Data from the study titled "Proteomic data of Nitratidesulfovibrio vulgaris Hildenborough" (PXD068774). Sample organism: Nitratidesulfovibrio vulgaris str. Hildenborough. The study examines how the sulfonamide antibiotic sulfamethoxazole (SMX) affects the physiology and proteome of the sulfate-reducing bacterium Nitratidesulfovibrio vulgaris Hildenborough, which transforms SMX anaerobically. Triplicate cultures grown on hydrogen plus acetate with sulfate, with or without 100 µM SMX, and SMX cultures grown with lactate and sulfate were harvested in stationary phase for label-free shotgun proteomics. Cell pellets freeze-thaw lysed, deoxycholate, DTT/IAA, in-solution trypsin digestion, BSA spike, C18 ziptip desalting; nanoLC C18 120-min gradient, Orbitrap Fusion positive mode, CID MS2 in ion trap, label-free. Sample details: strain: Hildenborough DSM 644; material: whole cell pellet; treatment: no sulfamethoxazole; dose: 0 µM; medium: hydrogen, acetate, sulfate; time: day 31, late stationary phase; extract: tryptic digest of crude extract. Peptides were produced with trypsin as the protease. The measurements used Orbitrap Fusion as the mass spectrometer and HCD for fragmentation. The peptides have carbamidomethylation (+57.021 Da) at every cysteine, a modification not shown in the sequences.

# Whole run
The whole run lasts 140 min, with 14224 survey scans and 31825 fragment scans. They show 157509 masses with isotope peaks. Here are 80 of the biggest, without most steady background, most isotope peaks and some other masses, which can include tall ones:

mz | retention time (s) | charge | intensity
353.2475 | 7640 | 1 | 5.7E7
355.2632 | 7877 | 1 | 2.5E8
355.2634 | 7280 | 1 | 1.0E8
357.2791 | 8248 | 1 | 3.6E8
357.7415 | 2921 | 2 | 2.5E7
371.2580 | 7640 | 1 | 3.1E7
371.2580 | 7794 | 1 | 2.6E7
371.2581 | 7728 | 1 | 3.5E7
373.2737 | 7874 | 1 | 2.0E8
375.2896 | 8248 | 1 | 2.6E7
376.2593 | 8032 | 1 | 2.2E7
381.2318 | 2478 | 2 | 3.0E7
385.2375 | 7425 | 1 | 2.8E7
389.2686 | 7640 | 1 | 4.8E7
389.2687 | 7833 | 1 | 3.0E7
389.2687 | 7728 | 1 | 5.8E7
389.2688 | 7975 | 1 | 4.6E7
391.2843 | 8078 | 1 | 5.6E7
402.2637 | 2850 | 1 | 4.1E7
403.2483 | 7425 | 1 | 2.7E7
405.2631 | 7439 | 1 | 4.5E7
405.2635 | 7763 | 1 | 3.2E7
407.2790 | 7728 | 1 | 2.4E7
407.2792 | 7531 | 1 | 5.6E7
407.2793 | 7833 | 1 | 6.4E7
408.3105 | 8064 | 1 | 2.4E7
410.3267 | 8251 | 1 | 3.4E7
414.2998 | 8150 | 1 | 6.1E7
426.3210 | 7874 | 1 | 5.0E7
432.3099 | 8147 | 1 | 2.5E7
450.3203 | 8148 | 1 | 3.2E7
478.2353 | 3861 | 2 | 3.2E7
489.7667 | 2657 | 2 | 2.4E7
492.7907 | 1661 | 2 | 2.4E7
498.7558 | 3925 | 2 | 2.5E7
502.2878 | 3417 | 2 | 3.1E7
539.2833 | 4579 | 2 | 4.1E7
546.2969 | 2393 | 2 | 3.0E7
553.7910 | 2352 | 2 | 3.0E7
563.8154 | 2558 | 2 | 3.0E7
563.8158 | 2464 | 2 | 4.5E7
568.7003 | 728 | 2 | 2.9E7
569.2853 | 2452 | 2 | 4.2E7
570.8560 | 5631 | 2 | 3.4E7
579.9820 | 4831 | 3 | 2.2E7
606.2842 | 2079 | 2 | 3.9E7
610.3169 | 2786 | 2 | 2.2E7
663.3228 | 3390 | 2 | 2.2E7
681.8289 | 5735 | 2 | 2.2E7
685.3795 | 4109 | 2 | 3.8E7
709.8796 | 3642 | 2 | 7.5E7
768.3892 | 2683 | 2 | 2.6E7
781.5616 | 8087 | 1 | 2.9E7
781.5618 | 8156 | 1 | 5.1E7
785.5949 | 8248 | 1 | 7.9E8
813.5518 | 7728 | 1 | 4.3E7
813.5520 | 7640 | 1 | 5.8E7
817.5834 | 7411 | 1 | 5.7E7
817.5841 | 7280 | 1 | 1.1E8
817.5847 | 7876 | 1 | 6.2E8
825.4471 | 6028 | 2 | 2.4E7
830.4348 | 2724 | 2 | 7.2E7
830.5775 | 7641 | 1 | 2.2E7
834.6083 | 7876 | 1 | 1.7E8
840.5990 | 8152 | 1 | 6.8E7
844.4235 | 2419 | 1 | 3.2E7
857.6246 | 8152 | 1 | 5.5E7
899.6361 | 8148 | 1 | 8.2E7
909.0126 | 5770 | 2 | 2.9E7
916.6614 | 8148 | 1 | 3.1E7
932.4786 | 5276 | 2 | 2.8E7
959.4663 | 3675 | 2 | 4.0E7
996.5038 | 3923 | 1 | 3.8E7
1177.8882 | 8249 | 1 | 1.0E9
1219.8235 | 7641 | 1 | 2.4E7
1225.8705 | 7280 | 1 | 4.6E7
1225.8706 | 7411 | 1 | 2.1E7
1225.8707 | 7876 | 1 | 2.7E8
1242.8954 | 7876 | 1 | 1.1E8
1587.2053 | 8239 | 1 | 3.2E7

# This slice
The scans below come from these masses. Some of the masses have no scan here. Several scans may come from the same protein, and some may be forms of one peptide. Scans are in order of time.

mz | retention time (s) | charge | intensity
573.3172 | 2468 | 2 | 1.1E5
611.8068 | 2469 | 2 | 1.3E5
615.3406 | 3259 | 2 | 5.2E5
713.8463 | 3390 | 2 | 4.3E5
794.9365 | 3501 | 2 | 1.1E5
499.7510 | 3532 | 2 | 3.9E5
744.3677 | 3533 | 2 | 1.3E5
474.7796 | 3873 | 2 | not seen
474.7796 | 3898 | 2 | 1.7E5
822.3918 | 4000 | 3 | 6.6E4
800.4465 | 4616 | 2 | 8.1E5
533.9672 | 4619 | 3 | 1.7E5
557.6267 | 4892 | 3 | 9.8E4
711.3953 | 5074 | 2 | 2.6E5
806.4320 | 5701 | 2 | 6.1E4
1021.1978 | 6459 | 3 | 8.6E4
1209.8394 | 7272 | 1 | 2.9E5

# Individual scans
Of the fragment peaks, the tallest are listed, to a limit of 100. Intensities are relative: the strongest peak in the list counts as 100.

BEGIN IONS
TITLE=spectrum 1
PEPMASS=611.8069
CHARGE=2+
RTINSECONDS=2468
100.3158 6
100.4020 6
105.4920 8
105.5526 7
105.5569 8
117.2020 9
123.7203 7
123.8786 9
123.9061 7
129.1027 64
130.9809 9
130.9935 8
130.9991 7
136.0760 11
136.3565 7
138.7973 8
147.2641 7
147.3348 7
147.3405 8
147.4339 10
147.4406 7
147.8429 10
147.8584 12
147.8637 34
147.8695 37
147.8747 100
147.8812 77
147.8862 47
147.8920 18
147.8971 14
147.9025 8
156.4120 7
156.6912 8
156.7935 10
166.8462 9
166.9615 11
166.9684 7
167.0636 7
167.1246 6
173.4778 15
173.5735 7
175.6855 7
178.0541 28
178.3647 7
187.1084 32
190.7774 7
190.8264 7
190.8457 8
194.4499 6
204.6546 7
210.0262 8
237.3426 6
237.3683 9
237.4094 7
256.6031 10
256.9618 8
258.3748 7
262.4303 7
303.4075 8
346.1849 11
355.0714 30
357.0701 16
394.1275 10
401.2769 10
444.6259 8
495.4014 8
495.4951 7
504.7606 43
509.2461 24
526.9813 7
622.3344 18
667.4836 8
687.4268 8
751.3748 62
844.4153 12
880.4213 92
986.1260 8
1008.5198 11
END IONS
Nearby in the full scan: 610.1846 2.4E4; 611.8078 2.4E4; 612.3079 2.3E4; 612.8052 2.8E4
First choice: DVKEEIYGNR
P(correct): 0.99
Protein: ThiH protein, putative (DVU_1765, Q72B71)
Annotated peaks:
136.0760: Imm-Y
187.1084: a2
346.1849: y3
504.7606: y8++
509.2461: y4
622.3344: y5
751.3748: y6
880.4213: y7
1008.5198: y8

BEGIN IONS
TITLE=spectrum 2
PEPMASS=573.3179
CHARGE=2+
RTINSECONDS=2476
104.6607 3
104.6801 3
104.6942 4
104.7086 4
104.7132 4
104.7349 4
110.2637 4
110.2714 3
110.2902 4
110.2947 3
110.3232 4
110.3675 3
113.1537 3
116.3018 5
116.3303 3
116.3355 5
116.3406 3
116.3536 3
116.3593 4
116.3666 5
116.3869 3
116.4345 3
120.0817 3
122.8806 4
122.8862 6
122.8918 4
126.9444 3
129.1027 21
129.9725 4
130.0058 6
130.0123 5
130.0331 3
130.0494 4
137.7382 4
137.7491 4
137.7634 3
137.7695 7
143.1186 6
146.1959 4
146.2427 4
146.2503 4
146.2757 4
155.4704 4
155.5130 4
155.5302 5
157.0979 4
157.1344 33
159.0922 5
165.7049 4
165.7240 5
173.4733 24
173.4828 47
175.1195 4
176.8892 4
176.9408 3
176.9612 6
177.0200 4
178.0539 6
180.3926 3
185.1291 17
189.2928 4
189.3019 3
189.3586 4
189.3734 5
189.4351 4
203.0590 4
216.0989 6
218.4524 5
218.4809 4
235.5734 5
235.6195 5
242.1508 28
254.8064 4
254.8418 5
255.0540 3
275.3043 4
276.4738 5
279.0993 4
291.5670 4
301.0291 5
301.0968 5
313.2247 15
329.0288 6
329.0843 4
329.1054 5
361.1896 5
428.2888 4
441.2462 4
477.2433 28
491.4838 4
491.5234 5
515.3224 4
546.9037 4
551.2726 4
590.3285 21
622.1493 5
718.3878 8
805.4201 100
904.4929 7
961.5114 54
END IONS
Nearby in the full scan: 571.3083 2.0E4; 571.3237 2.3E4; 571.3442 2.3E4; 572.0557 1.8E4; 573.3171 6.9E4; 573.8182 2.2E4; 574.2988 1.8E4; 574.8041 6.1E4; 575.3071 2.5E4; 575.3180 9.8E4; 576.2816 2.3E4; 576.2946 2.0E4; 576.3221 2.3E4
First choice: ALGVSQISAGSR
P(correct): 0.99
Protein: ThiH protein, putative (DVU_1765, Q72B71)
Annotated peaks:
157.1344: a2
175.1195: y1
185.1291: b2
216.0989: internal SAG
242.1508: b3
477.2433: y5
590.3285: y6
718.3878: y7
805.4201: y8
904.4929: y9
961.5114: y10

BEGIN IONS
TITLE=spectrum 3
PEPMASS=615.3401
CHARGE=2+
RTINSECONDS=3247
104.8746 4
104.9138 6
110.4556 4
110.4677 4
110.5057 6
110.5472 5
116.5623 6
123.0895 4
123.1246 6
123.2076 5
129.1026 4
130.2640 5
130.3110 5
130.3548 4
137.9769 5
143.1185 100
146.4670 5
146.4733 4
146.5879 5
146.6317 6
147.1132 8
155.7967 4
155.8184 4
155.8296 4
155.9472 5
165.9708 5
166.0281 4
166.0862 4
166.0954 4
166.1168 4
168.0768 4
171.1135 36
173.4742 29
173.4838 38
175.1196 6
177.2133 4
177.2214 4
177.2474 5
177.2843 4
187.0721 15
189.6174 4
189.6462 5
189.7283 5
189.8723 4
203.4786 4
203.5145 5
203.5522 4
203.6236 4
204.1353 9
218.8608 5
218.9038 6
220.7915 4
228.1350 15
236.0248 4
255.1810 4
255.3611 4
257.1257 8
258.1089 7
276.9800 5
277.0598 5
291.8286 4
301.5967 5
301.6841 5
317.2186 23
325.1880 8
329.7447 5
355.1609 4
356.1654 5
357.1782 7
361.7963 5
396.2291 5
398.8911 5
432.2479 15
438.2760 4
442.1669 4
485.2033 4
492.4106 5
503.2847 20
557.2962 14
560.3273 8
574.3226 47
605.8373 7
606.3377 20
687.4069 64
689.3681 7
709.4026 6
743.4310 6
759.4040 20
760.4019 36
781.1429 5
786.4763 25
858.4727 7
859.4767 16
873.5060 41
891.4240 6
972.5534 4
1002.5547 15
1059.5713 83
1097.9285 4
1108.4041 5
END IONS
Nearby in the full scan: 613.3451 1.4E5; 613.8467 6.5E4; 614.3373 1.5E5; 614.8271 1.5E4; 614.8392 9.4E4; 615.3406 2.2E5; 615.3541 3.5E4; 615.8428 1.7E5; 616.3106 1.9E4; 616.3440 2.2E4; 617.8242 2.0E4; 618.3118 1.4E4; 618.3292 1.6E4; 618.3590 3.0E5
First choice: AVGESVIAADLGK
P(correct): 0.99
Protein: ThiH protein, putative (DVU_1765, Q72B71)
Annotated peaks:
129.1026: y1-H2O
143.1185: a2
147.1132: y1
171.1135: b2
187.0721: internal GE
204.1353: y2
228.1350: b3
258.1089: internal AAD
317.2186: y3
357.1782: b4
432.2479: y4
503.2847: y5
557.2962: y6-NH3
574.3226: y6
606.3377: precursor-H2O++
687.4069: y7
786.4763: y8
873.5060: y9
1002.5547: y10
1059.5713: y11

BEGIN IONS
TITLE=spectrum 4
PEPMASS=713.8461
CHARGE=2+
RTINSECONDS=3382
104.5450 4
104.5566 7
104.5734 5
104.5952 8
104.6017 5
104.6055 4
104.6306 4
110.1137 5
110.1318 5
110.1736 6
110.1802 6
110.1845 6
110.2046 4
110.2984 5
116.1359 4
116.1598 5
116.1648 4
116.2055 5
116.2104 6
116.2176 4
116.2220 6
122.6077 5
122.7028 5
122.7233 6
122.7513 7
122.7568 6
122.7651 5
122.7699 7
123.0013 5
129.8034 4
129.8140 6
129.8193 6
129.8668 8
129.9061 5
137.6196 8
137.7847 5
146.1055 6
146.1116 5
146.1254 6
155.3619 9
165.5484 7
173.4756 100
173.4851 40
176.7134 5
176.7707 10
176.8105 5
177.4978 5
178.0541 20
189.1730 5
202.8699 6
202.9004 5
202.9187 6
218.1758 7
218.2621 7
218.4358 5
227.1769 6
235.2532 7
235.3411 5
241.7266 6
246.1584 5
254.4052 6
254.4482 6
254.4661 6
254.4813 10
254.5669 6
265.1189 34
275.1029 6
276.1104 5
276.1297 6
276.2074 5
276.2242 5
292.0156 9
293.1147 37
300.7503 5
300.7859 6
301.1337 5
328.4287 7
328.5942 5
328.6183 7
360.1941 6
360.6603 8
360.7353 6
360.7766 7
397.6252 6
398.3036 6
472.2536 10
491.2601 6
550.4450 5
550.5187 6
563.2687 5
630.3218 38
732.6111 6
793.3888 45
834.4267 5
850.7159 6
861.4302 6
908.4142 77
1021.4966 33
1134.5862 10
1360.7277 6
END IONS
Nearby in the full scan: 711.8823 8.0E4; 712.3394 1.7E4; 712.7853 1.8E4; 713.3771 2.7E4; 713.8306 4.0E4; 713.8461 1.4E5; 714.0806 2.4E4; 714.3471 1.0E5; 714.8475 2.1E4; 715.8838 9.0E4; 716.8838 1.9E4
First choice: EYLLDYGTPEAR
P(correct): 0.99
Protein: ThiH protein, putative (DVU_1765, Q72B71)
Annotated peaks:
246.1584: y2
265.1189: a2
275.1029: b2-H2O
293.1147: b2
472.2536: y4
630.3218: y6
793.3888: y7
908.4142: y8
1021.4966: y9
1134.5862: y10

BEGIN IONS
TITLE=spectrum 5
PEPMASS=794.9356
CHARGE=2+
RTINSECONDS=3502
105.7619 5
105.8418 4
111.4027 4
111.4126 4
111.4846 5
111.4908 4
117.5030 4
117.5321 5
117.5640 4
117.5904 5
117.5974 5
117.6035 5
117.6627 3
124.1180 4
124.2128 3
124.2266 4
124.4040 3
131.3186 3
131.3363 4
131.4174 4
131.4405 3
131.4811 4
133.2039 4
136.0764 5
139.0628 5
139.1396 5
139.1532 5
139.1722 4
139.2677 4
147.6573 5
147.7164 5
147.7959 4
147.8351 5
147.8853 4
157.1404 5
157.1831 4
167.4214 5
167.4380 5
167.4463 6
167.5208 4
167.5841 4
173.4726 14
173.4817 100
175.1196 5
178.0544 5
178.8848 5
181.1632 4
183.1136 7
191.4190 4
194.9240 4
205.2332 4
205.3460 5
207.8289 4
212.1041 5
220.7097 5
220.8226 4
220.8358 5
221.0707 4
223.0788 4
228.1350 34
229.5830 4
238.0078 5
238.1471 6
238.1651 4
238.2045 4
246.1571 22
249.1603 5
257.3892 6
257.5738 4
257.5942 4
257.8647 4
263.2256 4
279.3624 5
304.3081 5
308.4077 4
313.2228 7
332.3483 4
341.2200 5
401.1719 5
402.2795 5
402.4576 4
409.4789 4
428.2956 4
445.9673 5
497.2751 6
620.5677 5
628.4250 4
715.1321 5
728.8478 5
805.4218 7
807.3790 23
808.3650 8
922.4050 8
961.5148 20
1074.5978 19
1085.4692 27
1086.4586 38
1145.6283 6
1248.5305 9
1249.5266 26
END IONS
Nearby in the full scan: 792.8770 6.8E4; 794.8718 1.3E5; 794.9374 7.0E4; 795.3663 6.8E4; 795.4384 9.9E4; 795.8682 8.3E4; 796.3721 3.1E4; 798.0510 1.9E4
Relative to scan 2, the neutral mass is about 443.24 Da heavier. Recurring here: scan 2's y1, y8 and y10.
First choice: TQTLALGVSQISAGSR
P(correct): 0.60
Next best: another sequence or form 0.40
Protein: ThiH protein, putative (DVU_1765, Q72B71), if the peptide is right
Annotated peaks:
175.1196: y1
212.1041: b2-H2O
497.2751: b5-H2O
805.4218: y8
961.5148: y10
1074.5978: y11
1145.6283: y12
Probably mixed in: GAVLYYDGQFNDAR/2 at m/z 794.87, with b3 228.1350, y2 246.1571, b4 341.2200, y7 807.3790, y8 922.4050, y9 1085.4692, y10 1248.5305

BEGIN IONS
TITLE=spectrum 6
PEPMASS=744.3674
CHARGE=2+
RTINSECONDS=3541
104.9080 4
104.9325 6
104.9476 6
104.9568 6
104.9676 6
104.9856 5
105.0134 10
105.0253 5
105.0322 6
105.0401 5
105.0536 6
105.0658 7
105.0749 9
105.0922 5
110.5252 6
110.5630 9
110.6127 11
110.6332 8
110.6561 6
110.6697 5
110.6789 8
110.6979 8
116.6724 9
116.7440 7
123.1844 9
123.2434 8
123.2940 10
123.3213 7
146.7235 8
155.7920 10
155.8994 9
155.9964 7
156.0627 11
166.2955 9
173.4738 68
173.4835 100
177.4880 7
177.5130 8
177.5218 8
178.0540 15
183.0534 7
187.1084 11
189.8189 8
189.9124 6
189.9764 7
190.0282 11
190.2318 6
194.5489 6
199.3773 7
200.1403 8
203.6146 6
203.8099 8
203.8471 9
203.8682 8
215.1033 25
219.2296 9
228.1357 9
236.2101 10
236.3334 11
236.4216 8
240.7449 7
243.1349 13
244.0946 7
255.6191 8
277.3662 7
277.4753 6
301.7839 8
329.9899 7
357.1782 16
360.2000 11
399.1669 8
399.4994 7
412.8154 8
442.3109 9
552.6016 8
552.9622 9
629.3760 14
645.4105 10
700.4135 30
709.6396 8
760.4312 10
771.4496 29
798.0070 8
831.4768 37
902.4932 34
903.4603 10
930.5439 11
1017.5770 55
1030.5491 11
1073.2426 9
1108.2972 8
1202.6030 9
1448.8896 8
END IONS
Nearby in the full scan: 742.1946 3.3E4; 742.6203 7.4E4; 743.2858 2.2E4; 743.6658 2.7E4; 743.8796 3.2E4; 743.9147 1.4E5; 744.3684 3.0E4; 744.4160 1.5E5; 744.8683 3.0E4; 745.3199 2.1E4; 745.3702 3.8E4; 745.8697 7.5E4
First choice: DVAGDGAMAAGLVAGGR
P(correct): 0.99
Protein: Glycosyl transferase, group 1 family protein (DVU_3046, Q726R0)
Annotated peaks:
187.1084: a2
215.1033: b2
360.2000: y4
629.3760: y7
700.4135: y8
771.4496: y9
902.4932: y10
1030.5491: y12
1202.6030: y14
Probably mixed in: LENISVADLGTAKR/2 at m/z 743.92, with b2 243.1349, b3 357.1782, y6 645.4105, y7 760.4312, y8 831.4768, y9 930.5439, y10 1017.5770

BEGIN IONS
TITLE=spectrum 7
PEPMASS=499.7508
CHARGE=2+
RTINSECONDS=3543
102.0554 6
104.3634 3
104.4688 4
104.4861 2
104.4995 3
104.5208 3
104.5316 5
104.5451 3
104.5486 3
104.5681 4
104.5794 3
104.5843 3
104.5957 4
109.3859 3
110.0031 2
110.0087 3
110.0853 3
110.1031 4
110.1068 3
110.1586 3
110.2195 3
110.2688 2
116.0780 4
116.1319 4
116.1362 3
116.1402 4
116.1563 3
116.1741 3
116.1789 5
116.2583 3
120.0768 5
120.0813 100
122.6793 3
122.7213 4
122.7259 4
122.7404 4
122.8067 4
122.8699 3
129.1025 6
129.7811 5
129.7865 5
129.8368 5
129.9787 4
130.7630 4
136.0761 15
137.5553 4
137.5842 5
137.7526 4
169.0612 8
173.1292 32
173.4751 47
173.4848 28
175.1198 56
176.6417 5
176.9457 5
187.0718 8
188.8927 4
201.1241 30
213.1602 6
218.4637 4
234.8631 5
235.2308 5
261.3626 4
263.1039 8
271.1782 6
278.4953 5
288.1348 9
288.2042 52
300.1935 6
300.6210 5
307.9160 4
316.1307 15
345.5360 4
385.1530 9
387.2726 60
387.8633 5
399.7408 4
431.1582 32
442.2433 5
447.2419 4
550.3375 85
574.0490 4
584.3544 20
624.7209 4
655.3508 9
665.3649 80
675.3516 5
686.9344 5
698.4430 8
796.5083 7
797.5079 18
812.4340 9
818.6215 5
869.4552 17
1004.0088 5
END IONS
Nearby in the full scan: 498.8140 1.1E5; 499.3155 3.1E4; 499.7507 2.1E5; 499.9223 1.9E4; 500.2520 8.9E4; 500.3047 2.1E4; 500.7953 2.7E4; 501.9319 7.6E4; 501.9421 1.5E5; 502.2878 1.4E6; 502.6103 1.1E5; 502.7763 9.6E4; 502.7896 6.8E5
First choice: EGFDYVLR
P(correct): 0.99
Protein: ThiH protein, putative (DVU_1765, Q72B71)
Annotated peaks:
102.0554: a1
120.0813: Imm-F
136.0761: Imm-Y
169.0612: b2-H2O
175.1198: y1
187.0718: b2
213.1602: internal VL
263.1039: internal FD
271.1782: y2-NH3
288.2042: y2
316.1307: b3-H2O
387.2726: y3
431.1582: b4-H2O
550.3375: y4
665.3649: y5
812.4340: y6
869.4552: y7

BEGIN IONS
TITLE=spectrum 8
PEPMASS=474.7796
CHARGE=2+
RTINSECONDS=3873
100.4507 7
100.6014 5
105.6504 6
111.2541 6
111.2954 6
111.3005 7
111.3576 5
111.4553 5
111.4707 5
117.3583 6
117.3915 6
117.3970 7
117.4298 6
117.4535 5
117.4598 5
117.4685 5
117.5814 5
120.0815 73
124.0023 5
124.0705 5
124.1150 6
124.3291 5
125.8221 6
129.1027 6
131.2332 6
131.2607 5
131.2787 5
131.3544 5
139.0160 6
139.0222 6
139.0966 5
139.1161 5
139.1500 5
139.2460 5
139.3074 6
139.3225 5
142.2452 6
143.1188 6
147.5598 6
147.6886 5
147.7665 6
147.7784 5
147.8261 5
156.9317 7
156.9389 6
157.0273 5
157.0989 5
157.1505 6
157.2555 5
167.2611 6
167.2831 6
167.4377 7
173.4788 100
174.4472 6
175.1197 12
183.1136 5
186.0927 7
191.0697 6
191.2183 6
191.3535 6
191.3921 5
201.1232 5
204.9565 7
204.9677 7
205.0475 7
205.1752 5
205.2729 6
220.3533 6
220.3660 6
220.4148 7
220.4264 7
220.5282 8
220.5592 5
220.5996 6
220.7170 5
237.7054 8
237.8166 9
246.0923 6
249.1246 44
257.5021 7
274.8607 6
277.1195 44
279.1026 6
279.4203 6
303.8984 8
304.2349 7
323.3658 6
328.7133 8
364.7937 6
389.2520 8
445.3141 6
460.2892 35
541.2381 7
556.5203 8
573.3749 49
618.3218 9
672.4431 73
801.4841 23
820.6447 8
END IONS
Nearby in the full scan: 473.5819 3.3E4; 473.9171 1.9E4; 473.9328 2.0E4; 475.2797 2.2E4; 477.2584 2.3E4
First choice: FEVLATLR
P(correct): 0.99
Protein: ThiH protein, putative (DVU_1765, Q72B71)
Annotated peaks:
120.0815: Imm-F
175.1197: y1
249.1246: a2
277.1195: b2
389.2520: y3
460.2892: y4
573.3749: y5
672.4431: y6
801.4841: y7

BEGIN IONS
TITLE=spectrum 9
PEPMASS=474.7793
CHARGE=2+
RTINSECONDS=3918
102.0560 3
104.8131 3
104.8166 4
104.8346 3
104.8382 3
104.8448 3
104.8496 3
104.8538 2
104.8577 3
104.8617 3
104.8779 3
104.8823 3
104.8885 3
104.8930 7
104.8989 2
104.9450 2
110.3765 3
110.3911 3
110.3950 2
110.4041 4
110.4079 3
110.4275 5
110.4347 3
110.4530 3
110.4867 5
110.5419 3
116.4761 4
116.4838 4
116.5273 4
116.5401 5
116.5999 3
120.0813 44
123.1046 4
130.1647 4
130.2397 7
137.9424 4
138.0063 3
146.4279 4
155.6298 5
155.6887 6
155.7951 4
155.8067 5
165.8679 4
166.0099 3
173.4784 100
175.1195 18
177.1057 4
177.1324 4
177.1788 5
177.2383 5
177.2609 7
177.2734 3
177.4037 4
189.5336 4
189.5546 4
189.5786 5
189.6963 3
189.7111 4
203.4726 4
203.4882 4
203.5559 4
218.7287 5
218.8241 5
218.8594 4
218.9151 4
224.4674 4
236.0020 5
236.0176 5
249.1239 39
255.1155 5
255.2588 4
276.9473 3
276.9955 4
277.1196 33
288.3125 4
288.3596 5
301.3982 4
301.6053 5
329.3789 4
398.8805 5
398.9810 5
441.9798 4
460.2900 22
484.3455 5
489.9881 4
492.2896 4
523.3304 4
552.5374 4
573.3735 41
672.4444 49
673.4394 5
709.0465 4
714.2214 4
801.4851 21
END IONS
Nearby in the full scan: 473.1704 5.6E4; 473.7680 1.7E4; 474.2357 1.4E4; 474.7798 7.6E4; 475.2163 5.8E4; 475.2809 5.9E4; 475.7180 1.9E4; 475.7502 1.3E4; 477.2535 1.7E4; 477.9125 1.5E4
Same precursor as scan 8. Recurring here: scan 8's b2, y1, y4, y5, y6 and y7.
First choice: FEVLATLR
P(correct): 0.99
Protein: ThiH protein, putative (DVU_1765, Q72B71)
Annotated peaks:
102.0560: Imm-E
120.0813: Imm-F
175.1195: y1
249.1239: a2
277.1196: b2
460.2900: y4
573.3735: y5
672.4444: y6
801.4851: y7

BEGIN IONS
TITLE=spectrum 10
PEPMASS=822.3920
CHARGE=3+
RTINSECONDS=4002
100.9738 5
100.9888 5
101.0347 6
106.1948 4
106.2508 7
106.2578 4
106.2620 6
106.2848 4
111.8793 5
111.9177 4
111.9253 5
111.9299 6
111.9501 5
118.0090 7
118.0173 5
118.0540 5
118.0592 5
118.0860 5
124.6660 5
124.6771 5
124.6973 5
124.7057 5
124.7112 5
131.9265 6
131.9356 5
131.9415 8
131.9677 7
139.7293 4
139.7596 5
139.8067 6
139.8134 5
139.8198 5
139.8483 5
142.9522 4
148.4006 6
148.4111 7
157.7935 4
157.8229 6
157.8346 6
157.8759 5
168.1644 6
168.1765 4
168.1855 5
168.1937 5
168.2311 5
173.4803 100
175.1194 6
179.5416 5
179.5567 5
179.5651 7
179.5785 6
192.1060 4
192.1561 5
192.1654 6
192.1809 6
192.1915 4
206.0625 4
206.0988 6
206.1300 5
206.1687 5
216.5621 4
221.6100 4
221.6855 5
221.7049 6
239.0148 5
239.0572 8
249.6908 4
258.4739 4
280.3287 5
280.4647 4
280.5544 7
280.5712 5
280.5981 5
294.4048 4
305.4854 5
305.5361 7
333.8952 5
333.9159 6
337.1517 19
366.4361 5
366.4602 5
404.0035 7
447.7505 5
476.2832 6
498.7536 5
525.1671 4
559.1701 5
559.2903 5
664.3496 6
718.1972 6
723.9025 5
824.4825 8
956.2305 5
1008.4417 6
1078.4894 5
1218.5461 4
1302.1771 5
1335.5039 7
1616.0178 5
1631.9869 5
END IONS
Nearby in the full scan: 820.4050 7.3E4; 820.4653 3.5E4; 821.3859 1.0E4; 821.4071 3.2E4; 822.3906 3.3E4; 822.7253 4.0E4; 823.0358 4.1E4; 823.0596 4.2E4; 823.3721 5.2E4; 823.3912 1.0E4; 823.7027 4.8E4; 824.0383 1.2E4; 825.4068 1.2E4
First choice: no reliable match

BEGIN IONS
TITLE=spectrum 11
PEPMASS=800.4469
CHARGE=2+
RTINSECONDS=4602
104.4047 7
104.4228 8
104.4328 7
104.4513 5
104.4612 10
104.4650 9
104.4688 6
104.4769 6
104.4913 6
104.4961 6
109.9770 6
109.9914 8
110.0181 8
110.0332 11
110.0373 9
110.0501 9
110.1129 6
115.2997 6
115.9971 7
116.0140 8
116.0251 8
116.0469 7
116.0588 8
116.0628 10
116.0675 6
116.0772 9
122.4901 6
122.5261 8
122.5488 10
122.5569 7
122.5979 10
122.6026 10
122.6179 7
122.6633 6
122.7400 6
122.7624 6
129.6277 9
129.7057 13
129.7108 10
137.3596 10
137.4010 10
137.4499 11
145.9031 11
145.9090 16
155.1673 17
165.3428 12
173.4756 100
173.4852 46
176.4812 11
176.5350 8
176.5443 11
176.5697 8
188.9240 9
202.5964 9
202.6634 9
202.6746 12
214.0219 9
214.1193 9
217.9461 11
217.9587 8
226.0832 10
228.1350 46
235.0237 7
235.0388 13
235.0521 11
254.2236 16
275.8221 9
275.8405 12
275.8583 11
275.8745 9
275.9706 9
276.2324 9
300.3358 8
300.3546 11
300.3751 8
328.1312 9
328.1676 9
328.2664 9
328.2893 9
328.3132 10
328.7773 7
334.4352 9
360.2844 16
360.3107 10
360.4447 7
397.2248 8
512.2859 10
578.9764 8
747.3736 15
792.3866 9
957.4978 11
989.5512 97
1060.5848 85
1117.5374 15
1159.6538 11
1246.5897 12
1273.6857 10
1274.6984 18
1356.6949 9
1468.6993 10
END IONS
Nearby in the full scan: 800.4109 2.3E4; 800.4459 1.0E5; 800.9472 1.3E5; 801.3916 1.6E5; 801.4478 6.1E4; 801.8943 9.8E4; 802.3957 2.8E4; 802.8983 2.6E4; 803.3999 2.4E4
First choice: LNVNVAPLTVEQFR
P(correct): 0.90
Protein: ThiH protein, putative (DVU_1765, Q72B71)
Annotated peaks:
228.1350: b2
989.5512: y8
1060.5848: y9
1159.6538: y10
1273.6857: y11

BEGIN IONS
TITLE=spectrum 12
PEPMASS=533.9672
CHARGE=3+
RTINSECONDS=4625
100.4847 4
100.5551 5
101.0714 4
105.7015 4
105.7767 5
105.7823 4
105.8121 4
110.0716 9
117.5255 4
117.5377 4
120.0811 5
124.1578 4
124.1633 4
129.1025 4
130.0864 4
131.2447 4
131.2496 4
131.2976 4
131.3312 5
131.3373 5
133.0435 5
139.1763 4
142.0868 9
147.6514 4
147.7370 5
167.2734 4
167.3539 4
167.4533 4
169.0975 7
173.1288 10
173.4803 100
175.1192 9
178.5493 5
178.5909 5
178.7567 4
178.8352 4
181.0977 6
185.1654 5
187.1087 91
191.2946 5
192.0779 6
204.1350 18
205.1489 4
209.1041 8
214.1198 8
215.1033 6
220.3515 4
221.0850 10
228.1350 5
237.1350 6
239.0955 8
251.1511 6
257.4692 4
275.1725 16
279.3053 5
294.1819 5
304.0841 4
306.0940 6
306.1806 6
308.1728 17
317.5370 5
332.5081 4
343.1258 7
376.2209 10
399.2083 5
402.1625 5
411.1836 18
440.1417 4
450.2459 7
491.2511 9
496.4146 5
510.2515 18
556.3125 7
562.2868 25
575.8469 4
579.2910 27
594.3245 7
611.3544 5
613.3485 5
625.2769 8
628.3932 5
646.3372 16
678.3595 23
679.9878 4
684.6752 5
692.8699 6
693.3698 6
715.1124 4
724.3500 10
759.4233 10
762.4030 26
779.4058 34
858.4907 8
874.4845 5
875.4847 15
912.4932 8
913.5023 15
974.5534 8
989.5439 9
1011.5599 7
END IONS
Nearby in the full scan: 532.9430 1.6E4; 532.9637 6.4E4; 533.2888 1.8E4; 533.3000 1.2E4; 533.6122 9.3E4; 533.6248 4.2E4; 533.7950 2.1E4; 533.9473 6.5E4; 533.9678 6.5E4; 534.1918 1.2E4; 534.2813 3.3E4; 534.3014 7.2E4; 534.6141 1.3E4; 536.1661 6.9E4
First choice: LNVNVAPLTVEQFR
P(correct): 0.90
Protein: ThiH protein, putative (DVU_1765, Q72B71)
Annotated peaks:
101.0714: Imm-Q
120.0811: Imm-F
175.1192: y1
228.1350: b2
450.2459: y3
579.2910: y4
594.3245: b6-NH3
611.3544: b6
678.3595: y5
779.4058: y6
874.4845: y7-H2O
989.5439: y8

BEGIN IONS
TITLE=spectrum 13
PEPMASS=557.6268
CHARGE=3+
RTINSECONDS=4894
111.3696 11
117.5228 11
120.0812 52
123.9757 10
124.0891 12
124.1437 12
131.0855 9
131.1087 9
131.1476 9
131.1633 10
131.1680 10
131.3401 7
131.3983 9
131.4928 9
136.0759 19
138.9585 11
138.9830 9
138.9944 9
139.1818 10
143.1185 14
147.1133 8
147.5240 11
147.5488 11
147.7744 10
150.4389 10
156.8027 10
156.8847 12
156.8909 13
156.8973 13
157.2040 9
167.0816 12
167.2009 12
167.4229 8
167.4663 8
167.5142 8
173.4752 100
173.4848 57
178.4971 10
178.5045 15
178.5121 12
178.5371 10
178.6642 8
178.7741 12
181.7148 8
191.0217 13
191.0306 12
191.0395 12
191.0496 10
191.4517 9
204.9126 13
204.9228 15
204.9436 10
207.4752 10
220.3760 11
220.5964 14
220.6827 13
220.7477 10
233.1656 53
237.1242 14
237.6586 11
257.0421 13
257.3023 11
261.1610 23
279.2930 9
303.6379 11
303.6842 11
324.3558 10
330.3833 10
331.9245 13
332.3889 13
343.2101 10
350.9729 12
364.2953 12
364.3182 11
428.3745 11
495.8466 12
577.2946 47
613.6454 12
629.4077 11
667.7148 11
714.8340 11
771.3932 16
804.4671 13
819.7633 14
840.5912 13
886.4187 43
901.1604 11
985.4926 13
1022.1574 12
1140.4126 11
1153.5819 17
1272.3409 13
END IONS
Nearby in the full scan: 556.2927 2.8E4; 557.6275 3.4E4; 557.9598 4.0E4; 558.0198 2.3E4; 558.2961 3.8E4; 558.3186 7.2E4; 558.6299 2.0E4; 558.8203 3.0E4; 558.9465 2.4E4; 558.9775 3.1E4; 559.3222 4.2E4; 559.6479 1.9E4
First choice: LFAVSPAVDAGHYAPR
P(correct): 0.90
Protein: Glycosyl transferase, group 1 family protein (DVU_3046, Q726R0)
Annotated peaks:
120.0812: Imm-F
136.0759: Imm-Y
233.1656: a2
261.1610: b2
343.2101: y3
577.2946: y11++
771.3932: y7
886.4187: y8
985.4926: y9
1153.5819: y11

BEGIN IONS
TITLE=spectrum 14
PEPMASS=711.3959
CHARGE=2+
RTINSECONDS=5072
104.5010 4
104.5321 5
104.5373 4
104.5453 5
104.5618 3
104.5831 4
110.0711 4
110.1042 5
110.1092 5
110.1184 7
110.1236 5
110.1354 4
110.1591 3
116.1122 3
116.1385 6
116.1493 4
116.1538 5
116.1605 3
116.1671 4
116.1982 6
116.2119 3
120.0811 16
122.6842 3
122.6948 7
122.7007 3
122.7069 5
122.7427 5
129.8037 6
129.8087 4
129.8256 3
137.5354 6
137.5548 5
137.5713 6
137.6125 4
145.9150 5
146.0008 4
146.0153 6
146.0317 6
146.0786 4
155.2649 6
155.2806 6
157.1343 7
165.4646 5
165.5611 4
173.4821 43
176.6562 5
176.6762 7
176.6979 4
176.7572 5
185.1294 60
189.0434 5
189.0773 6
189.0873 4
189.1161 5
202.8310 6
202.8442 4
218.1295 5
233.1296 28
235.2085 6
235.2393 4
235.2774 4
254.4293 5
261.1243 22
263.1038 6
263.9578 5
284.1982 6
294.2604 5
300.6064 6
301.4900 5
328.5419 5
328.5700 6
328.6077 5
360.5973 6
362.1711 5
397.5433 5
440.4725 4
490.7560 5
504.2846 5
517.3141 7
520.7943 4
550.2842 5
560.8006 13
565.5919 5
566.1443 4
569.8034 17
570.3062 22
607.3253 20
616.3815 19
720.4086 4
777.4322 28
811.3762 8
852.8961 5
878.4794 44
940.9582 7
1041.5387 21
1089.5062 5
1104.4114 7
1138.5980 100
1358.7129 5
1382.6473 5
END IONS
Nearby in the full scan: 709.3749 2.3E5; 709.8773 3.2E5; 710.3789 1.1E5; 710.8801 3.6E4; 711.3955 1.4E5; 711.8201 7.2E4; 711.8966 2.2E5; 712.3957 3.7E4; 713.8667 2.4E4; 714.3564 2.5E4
First choice: LAVPYTGIIMSTR
P(correct): 0.99
Protein: ThiH protein, putative (DVU_1765, Q72B71)
Annotated peaks:
157.1343: a2
185.1294: b2
284.1982: b3
362.1711: internal PYT
560.8006: y10-H2O++
569.8034: y10++
570.3062: y10++ isotope
607.3253: y5
720.4086: y6
777.4322: y7
878.4794: y8
1041.5387: y9
1138.5980: y10

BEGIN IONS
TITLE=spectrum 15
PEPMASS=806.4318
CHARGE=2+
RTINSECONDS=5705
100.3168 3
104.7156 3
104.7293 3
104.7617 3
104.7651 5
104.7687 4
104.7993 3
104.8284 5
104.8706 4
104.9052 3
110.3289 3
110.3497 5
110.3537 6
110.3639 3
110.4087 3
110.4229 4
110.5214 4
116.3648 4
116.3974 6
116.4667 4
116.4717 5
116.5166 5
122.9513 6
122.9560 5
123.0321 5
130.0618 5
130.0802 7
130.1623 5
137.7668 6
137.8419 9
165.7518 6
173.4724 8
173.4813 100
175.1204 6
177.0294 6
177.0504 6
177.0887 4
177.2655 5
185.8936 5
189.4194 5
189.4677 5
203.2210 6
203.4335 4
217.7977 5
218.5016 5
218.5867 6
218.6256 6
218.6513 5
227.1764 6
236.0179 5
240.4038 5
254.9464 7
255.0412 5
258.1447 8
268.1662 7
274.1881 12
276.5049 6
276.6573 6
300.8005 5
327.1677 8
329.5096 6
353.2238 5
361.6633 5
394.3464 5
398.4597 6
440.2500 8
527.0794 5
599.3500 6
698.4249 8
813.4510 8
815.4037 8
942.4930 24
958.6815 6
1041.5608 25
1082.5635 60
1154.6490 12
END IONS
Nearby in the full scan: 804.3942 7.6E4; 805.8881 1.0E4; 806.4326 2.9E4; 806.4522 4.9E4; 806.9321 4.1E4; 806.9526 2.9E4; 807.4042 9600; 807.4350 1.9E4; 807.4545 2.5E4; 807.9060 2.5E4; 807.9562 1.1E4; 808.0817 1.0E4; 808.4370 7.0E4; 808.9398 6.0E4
First choice: LLATMPGLPEWEVR
P(correct): 0.90
Protein: Glycosyl transferase, group 1 family protein (DVU_3046, Q726R0)
Annotated peaks:
175.1204: y1
227.1764: b2
274.1881: y2
815.4037: y6
1082.5635: y9
Probably mixed in: SISGLLVEDVPLDVR/2 at m/z 806.45, with y5 599.3500, y6 698.4249, y7 813.4510, y8 942.4930, y9 1041.5608, y10 1154.6490

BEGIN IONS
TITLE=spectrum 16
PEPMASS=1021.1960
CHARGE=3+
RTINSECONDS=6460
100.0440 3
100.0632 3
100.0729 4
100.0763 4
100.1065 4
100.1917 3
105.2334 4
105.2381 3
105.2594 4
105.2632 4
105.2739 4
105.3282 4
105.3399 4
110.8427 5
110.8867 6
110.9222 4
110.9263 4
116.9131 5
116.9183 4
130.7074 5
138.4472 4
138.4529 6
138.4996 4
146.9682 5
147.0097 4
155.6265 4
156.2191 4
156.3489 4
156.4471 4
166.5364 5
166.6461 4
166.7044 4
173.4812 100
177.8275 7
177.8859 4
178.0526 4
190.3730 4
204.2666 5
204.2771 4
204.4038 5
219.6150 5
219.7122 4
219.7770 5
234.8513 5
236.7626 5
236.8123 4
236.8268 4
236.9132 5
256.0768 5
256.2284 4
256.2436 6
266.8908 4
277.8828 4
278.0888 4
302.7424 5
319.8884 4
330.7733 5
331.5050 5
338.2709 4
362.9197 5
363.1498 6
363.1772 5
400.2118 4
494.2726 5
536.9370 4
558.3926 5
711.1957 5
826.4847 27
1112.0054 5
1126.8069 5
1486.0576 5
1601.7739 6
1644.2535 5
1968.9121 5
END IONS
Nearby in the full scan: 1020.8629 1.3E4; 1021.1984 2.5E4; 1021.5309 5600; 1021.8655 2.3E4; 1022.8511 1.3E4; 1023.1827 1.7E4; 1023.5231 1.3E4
First choice: no reliable match

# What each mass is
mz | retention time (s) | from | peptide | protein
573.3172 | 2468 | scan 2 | ALGVSQISAGSR | ThiH protein, putative (Q72B71)
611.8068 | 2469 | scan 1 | DVKEEIYGNR | ThiH protein, putative (Q72B71)
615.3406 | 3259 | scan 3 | AVGESVIAADLGK | ThiH protein, putative (Q72B71)
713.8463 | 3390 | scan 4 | EYLLDYGTPEAR | ThiH protein, putative (Q72B71)
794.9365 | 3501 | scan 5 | TQTLALGVSQISAGSR (uncertain) | ThiH protein, putative (Q72B71), if the peptide is right
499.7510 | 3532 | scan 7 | EGFDYVLR | ThiH protein, putative (Q72B71)
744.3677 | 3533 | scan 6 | DVAGDGAMAAGLVAGGR | Glycosyl transferase, group 1 family protein (Q726R0)
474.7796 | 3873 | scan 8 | FEVLATLR | ThiH protein, putative (Q72B71)
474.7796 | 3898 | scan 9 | FEVLATLR | ThiH protein, putative (Q72B71)
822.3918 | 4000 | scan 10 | unassigned | -
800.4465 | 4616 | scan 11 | LNVNVAPLTVEQFR | ThiH protein, putative (Q72B71)
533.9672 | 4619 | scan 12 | LNVNVAPLTVEQFR | ThiH protein, putative (Q72B71)
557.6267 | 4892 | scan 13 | LFAVSPAVDAGHYAPR | Glycosyl transferase, group 1 family protein (Q726R0)
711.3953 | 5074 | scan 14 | LAVPYTGIIMSTR | ThiH protein, putative (Q72B71)
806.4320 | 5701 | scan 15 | LLATMPGLPEWEVR | Glycosyl transferase, group 1 family protein (Q726R0)
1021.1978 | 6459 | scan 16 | unassigned | -
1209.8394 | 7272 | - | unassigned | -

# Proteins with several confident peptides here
- Scans 1, 2, 3, 4, 7, 8, 9, 11, 12 and 14: 8 peptides of ThiH protein, putative (DVU_1765, Q72B71). These scans cover residues 68-77, 142-149, 167-180, 245-252, 303-315, 326-337 and 415-439 of its 464 residues. Scan 5 may belong here too.
- Scans 6, 13 and 15: 3 peptides of Glycosyl transferase, group 1 family protein (DVU_3046, Q726R0). These scans cover residues 153-168, 199-212 and 317-333 of its 368 residues.